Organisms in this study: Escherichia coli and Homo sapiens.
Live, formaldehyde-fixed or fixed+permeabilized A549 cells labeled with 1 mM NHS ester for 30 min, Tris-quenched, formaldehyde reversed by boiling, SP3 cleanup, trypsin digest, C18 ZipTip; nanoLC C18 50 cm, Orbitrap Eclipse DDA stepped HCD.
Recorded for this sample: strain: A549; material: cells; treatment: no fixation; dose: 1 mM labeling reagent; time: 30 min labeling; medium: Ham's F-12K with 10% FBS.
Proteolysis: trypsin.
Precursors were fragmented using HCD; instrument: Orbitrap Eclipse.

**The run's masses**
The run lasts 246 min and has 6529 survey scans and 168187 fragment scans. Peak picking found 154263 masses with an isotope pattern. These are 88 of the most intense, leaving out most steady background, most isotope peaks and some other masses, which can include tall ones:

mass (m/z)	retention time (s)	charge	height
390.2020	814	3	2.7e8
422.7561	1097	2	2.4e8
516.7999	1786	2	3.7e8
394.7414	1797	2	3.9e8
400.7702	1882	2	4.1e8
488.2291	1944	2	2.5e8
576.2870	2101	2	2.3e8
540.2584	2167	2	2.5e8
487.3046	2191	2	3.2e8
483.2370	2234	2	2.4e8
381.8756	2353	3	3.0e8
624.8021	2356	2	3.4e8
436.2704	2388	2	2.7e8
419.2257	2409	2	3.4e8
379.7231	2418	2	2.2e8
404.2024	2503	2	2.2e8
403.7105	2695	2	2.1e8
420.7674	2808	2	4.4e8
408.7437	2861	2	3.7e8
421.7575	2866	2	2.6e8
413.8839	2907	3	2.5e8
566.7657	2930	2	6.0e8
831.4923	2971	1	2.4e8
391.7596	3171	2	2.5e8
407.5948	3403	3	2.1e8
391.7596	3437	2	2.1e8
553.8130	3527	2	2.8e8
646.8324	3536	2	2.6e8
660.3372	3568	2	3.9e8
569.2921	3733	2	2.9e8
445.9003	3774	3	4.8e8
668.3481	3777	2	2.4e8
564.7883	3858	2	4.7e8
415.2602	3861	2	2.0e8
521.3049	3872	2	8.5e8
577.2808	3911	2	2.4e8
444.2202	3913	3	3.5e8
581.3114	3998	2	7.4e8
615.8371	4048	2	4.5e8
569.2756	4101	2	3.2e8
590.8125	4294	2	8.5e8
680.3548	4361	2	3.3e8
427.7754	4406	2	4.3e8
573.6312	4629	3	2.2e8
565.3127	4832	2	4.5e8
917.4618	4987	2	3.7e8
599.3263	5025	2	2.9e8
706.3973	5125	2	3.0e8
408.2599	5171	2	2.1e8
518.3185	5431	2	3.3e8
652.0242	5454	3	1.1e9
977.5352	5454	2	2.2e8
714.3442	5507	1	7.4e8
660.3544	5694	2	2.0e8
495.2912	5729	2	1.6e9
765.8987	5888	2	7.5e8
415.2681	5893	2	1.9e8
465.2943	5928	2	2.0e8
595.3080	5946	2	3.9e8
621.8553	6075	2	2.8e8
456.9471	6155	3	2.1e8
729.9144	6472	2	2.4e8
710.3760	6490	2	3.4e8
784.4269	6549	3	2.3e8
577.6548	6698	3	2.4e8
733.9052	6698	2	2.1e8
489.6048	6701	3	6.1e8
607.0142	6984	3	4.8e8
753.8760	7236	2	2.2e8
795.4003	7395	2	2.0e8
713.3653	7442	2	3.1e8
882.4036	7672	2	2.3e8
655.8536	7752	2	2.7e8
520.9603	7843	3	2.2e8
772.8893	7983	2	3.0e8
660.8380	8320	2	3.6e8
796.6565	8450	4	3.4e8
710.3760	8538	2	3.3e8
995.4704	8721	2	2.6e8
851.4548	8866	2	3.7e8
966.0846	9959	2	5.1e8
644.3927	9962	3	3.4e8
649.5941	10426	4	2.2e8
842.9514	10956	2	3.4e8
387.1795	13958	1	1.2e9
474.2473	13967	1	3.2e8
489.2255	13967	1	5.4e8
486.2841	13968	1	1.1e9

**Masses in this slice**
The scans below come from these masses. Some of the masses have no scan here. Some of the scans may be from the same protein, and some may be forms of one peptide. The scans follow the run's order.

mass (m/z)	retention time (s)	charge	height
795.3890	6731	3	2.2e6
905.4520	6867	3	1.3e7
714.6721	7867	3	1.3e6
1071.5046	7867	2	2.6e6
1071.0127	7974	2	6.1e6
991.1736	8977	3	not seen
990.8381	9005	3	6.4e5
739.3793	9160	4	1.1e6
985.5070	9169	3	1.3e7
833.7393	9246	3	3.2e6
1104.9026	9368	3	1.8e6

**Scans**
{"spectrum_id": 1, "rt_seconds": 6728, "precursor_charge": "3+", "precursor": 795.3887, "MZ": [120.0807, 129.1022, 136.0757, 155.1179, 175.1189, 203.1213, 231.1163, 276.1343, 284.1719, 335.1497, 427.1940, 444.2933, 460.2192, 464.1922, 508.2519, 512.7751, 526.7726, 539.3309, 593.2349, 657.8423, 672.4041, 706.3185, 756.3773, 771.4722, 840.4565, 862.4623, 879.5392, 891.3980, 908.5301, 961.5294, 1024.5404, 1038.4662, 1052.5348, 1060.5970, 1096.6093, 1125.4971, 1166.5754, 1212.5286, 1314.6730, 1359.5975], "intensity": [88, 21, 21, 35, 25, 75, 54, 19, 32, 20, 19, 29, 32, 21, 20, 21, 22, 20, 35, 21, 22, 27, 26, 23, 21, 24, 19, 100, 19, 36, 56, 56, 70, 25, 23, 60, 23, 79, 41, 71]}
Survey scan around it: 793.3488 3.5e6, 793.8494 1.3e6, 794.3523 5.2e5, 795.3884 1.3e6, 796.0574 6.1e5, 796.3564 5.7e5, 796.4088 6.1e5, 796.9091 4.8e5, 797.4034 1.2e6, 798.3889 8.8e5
Annotation:
120.08,imm. F
129.10,y1-18
136.08,imm. Y
284.17,y2
427.19,b6
460.22,internal PTFN
508.25,b7-18
526.77,y10^2+
539.33,y5
756.38,y14^2+
840.46,y8
1052.53,y10
1166.58,y11
Best hit: GGPGSAVSPYPTFNPS[+27.9949]SDVAALHK
Assignment confidence: speculative

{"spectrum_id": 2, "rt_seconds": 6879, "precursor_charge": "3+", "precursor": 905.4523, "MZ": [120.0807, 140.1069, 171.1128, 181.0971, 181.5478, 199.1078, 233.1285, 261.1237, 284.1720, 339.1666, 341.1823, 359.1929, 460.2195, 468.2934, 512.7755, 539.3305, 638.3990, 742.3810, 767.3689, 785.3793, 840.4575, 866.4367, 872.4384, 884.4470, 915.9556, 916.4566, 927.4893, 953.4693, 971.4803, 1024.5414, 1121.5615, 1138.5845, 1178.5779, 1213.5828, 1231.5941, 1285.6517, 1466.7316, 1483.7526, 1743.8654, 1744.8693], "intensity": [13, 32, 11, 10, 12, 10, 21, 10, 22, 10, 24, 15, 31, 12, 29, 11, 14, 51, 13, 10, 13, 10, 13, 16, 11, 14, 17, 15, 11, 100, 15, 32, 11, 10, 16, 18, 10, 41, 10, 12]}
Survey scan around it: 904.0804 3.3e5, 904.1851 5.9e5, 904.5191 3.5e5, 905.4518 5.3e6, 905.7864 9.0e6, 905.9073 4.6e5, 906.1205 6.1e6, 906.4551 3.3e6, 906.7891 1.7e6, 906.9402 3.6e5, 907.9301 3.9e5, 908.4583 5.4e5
Annotation:
120.08,imm. F
171.11,internal AV
181.10,internal PT-18
199.11,internal PT
233.13,internal PY-28
261.12,internal PY
284.17,y2
341.18,b3-18
359.19,b3
460.22,internal PTFN
468.29,y4
512.78,y10^2+
539.33,y5
638.40,y6
742.38,y14^2+
767.37,b9-18
785.38,b9
840.46,y8
866.44,b10-18
872.44,y16^2+
884.45,b10
915.96,y17^2+
916.46,y17^2+ 13C
927.49,y9
953.47,b11-18
971.48,b11
1024.54,y10
1121.56,y22^2+
1138.58,y11
1178.58,y24^2+
1213.58,b13-18
1231.59,b13
1285.65,y12
1466.73,y14-17
1483.75,y14
1743.87,y16
1744.87,y16 13C
Best hit: SSK[+56.0262]GGPGSAVSPYPTFNPSSDVAALHK
Assignment confidence: fair

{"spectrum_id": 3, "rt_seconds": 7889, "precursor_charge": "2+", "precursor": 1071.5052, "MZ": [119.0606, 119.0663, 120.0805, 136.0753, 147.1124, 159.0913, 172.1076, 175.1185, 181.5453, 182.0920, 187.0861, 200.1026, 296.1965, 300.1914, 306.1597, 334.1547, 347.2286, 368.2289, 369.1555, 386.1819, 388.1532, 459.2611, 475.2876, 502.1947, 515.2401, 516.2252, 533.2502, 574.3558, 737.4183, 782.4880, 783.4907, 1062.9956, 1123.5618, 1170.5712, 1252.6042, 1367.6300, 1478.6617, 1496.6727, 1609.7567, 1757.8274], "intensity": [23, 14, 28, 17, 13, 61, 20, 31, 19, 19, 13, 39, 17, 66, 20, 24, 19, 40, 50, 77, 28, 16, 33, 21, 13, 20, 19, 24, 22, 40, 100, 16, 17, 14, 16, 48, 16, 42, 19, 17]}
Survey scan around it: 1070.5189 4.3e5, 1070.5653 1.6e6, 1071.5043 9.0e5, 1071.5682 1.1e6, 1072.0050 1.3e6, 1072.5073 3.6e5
Annotation:
120.08,imm. F
136.08,imm. Y
147.11,y1
159.09,imm. W
172.11,a2
182.09,b2-18
200.10,b2
306.16,internal WF-28
334.15,internal WF
347.23,y3
369.16,b3-17
386.18,b3
475.29,y4
515.24,b4-18
516.23,b4-17
533.25,b4
574.36,y5
737.42,y6
1063.00,precursor-17^2+
1123.56,y9
1252.60,y10
1367.63,y11
1478.66,y12-18
1496.67,y12
1609.76,y13
Best hit: QAWFIEN[+0.9840]EEQEYVQTVK
Assignment confidence: firm

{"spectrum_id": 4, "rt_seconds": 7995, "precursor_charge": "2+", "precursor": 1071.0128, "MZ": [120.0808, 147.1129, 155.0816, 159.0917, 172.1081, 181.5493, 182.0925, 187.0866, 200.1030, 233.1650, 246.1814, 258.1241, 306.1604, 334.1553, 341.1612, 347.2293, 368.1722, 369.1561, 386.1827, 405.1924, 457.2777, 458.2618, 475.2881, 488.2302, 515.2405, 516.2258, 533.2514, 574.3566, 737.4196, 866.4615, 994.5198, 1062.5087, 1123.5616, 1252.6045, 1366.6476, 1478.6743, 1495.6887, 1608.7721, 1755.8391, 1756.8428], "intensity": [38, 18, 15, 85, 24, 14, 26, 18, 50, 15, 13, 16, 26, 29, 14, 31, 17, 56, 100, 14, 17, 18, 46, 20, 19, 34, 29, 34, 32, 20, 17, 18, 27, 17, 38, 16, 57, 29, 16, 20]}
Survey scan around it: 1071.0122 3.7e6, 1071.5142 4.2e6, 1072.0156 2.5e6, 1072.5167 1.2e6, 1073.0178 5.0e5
Compared with scan 3, this peptide measures about 0.98 Da lighter. The peaks in common include that scan's b4, y1, y3, y4, y5, y6, y9 and y10. Moved by the same mass: that scan's y11 to 1366.65, y12 to 1495.69, y13 to 1608.77.
Annotation:
120.08,imm. F
147.11,y1
159.09,imm. W
172.11,a2
182.09,b2-18
200.10,b2
246.18,y2
258.12,internal AW
306.16,internal WF-28
334.16,internal WF
347.23,y3
368.17,b3-18
369.16,b3-17
386.18,b3
405.19,internal AWF
457.28,y4-18
458.26,y4-17
475.29,y4
515.24,b4-18
516.23,b4-17
533.25,b4
574.36,y5
737.42,y6
866.46,y7
994.52,y8
1062.51,precursor-17^2+
1123.56,y9
1252.60,y10
1366.65,y11
1478.67,y12-17
1495.69,y12
1608.77,y13
1755.84,y14
1756.84,y14 13C
Best hit: QAWFIENEEQEYVQTVK
Assignment confidence: firm

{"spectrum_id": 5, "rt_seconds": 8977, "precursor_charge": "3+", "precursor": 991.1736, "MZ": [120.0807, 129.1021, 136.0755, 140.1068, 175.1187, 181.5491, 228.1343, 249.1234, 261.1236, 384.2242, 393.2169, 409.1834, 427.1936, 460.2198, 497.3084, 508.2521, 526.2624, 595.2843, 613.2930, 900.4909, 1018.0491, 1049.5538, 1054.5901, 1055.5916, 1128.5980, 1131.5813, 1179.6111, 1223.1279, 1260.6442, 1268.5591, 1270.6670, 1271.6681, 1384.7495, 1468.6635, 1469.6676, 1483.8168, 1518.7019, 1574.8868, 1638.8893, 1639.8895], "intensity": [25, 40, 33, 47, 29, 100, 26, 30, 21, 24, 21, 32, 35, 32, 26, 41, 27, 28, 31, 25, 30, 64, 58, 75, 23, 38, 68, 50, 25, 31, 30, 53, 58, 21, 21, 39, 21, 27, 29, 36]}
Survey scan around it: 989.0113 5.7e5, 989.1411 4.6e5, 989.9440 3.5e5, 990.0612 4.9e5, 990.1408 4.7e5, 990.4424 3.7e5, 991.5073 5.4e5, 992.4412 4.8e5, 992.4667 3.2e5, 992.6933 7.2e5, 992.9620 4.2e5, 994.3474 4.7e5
Annotation:
120.08,imm. F
129.10,y1-18
136.08,imm. Y
393.22,y3
409.18,b6-18
427.19,b6
460.22,internal PTFN
508.25,b7-18
526.26,b7
595.28,b8-18
613.29,b8
1049.55,y19^2+
1179.61,y21^2+
1223.13,y22^2+
1574.89,y15-64
1638.89,y15
1639.89,y15 13C
Best hit: GGPGSAVSPYPTFNPSSDVAALHK[+56.0262]AIM[+15.9949]VK via the M+1 peak
Assignment confidence: tentative

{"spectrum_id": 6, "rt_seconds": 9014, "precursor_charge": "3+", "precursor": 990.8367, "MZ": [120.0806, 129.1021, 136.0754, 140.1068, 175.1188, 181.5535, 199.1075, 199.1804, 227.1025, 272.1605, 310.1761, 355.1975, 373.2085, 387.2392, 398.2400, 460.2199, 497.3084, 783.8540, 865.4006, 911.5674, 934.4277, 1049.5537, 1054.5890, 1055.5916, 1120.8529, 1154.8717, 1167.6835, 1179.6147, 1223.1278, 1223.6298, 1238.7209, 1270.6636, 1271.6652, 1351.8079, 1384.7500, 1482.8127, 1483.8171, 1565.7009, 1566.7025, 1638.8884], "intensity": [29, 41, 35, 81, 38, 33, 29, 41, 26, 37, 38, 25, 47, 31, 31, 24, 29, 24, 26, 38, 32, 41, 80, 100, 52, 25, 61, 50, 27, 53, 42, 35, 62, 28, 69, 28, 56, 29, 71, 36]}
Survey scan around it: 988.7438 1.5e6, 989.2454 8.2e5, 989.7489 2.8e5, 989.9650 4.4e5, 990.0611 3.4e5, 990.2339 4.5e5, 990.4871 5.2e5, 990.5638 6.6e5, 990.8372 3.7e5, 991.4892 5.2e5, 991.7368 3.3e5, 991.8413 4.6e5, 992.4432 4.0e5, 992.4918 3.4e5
Annotation:
120.08,imm. F
129.10,y1-18
136.08,imm. Y
1049.55,y19^2+
1179.61,y21^2+
1223.13,y22^2+
1223.63,y22^2+ 13C
1638.89,y15
Best hit: GGPGSAVSPYPTFNPSSDVAALHK[+56.0262]AIM[+15.9949]VK
Assignment confidence: speculative

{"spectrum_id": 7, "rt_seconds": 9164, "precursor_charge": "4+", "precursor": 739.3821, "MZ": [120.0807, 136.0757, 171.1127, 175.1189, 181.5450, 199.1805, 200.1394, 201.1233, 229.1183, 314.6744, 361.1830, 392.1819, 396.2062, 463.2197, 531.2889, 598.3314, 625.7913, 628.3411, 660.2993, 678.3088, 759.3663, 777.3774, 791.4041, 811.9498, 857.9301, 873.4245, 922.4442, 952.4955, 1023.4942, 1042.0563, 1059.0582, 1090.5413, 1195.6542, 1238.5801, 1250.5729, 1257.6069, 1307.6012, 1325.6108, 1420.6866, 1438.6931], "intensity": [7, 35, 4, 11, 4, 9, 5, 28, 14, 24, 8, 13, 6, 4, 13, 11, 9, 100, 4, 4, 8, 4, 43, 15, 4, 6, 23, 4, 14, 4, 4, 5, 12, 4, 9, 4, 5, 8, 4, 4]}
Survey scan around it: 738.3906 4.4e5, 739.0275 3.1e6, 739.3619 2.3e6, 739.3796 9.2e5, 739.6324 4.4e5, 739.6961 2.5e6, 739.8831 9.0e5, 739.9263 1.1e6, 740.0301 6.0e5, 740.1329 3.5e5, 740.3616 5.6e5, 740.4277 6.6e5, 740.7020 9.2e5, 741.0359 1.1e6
Annotation: none made
Best hit: unassigned

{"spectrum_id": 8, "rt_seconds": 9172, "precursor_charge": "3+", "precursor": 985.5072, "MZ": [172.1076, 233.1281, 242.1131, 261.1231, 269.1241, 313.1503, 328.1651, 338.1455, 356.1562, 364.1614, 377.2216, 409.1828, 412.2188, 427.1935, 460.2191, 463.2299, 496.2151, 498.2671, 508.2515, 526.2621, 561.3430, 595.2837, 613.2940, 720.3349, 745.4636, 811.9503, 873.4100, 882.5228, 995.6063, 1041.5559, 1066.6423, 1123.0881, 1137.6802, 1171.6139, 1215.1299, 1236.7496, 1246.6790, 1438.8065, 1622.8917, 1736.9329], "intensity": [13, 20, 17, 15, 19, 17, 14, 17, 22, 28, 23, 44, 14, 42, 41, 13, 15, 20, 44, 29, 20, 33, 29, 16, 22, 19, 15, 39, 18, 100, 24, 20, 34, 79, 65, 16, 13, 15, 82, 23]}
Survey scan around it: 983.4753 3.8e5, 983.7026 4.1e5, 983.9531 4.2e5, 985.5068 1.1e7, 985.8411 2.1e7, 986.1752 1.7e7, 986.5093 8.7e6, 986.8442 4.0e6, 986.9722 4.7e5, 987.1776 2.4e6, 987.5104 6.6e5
Annotation:
233.13,internal PY-28
242.11,internal PGS
261.12,internal PY
269.12,b4
313.15,internal PGSA
338.15,b5-18
356.16,b5
377.22,y3
409.18,b6-18
412.22,internal PGSAV
427.19,b6
460.22,internal PTFN
498.27,a7
508.25,b7-18
526.26,b7
561.34,y5
595.28,b8-18
613.29,b8
720.33,internal PYPTFN
745.46,y6
811.95,y15^2+
873.41,b10
882.52,y7
995.61,y8
1041.56,y19^2+
1066.64,y9
1123.09,y20^2+
1137.68,y10
1171.61,y21^2+
1215.13,y22^2+
1236.75,y11
1438.81,y13
1622.89,y15
1736.93,y16
Best hit: GGPGSAVSPYPTFNPSSDVAALHK[+56.0262]AIMVK
Assignment confidence: good

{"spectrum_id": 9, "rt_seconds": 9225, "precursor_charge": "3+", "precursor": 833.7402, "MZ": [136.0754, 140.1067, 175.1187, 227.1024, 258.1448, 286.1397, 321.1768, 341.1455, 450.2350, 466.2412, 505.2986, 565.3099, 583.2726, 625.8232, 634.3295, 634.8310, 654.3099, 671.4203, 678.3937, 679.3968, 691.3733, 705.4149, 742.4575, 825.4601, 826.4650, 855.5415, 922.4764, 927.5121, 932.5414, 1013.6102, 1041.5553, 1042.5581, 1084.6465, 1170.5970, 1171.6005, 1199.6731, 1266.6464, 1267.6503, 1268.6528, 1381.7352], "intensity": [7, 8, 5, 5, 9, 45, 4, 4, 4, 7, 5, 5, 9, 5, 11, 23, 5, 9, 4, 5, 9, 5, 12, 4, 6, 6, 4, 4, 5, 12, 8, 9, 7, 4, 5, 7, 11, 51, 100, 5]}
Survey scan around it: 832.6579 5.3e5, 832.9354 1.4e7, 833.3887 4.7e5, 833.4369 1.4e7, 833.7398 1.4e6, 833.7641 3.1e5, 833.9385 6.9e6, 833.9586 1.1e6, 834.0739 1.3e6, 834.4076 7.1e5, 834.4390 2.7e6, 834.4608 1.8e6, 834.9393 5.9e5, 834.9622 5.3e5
Annotation:
136.08,imm. Y
505.30,y4
705.41,y6
932.54,y8
Best hit: QAWFIENEEQEYVQTVKSSK[+56.0262]
Assignment confidence: speculative
Not ruled out: QAWFIENEEQEYVQTVK[+56.0262]SSK (speculative)

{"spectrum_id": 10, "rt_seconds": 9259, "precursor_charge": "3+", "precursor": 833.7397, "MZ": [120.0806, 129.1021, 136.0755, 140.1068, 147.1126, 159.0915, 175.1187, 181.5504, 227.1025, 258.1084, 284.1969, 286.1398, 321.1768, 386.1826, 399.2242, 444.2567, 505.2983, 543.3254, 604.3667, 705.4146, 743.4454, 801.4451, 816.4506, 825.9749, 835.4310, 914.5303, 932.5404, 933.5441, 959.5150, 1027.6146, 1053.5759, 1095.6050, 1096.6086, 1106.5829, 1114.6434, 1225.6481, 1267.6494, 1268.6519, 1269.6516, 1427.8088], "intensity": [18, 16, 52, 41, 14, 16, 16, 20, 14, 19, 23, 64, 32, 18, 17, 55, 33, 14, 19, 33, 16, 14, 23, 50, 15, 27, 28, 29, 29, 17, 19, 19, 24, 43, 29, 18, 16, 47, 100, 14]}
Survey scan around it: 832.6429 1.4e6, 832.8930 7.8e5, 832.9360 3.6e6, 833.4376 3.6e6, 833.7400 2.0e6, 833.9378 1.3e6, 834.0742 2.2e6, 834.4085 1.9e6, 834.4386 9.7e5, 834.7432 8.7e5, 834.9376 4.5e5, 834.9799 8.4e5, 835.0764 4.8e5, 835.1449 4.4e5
Annotation:
120.08,imm. F
129.10,y1-18
136.08,imm. Y
147.11,y1
159.09,imm. W
321.18,y3
386.18,b3
505.30,y4
604.37,y5
705.41,y6
816.45,y7-17
914.53,y8-18
932.54,y8
933.54,y8 13C
1095.61,y9
1096.61,y9 13C
Best hit: QAWFIENEEQEYVQTVK[+56.0262]SSK
Assignment confidence: tentative

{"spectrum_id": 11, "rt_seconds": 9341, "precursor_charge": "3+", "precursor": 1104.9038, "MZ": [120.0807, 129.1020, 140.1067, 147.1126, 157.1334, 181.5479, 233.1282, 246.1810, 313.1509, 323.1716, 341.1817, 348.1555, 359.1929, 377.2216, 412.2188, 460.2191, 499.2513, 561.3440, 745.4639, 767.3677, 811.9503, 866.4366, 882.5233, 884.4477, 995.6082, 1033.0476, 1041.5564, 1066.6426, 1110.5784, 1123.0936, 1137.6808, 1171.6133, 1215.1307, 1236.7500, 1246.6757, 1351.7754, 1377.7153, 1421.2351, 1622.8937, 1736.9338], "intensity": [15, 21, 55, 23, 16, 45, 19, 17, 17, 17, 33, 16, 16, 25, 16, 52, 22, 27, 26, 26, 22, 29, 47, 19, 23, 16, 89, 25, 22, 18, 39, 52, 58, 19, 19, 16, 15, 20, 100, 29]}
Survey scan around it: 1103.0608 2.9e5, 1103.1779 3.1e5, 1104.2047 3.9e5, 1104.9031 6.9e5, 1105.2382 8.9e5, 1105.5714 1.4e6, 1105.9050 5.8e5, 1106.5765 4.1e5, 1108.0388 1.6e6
Against scan 8, the neutral mass is about 358.19 Da heavier. Recurring here: that scan's y11, y15, y15^2+, y16, y19^2+, y20^2+, y21^2+ and y22^2+. Moved by the same mass: that scan's b7 to 884.45 (b10 here).
Annotation:
120.08,imm. F
129.10,y1-18
147.11,y1
246.18,y2
313.15,internal PGSA
341.18,b3-18
348.16,internal SPY
359.19,b3
377.22,y3
412.22,internal PGSAV
460.22,internal PTFN
499.25,internal PGSAVS
561.34,y5
745.46,y6
767.37,b9-18
811.95,y15^2+
866.44,b10-18
882.52,y7
884.45,b10
995.61,y8
1033.05,y19-17^2+
1041.56,y19^2+
1066.64,y9
1123.09,y20^2+
1137.68,y10
1171.61,y21^2+
1215.13,y22^2+
1236.75,y11
1351.78,y12
1622.89,y15
1736.93,y16
Best hit: SSK[+56.0262]GGPGSAVSPYPTFNPSSDVAALHK[+56.0262]AIMVK
Assignment confidence: good

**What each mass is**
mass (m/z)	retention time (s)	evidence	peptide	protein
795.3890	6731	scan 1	GGPGSAVSPYPTFNPS[+27.9949]SDVAALHK (only a guess)	ANXA1, if the peptide is right
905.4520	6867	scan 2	SSK[+56.0262]GGPGSAVSPYPTFNPSSDVAALHK (uncertain)	ANXA1, if the peptide is right
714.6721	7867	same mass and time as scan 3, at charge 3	QAWFIEN[+0.9840]EEQEYVQTVK	ANXA1
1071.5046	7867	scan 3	QAWFIEN[+0.9840]EEQEYVQTVK	ANXA1
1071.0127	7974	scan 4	QAWFIENEEQEYVQTVK	ANXA1
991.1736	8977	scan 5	GGPGSAVSPYPTFNPSSDVAALHK[+56.0262]AIM[+15.9949]VK via the M+1 peak (only a guess)	ANXA1, if the peptide is right
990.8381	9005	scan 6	GGPGSAVSPYPTFNPSSDVAALHK[+56.0262]AIM[+15.9949]VK (only a guess)	ANXA1, if the peptide is right
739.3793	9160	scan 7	unknown	-
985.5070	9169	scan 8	GGPGSAVSPYPTFNPSSDVAALHK[+56.0262]AIMVK	ANXA1
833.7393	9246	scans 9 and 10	QAWFIENEEQEYVQTVK[+56.0262]SSK (only a guess)	ANXA1, if the peptide is right
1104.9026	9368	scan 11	SSK[+56.0262]GGPGSAVSPYPTFNPSSDVAALHK[+56.0262]AIMVK	ANXA1

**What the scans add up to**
- Scans 3, 4, 8 and 11: 3 peptides of Annexin A1 (ANXA1, P04083). These scans cover residues 10-58 of its 346 residues. Scans 1, 2, 5, 6, 9 and 10 may belong here too.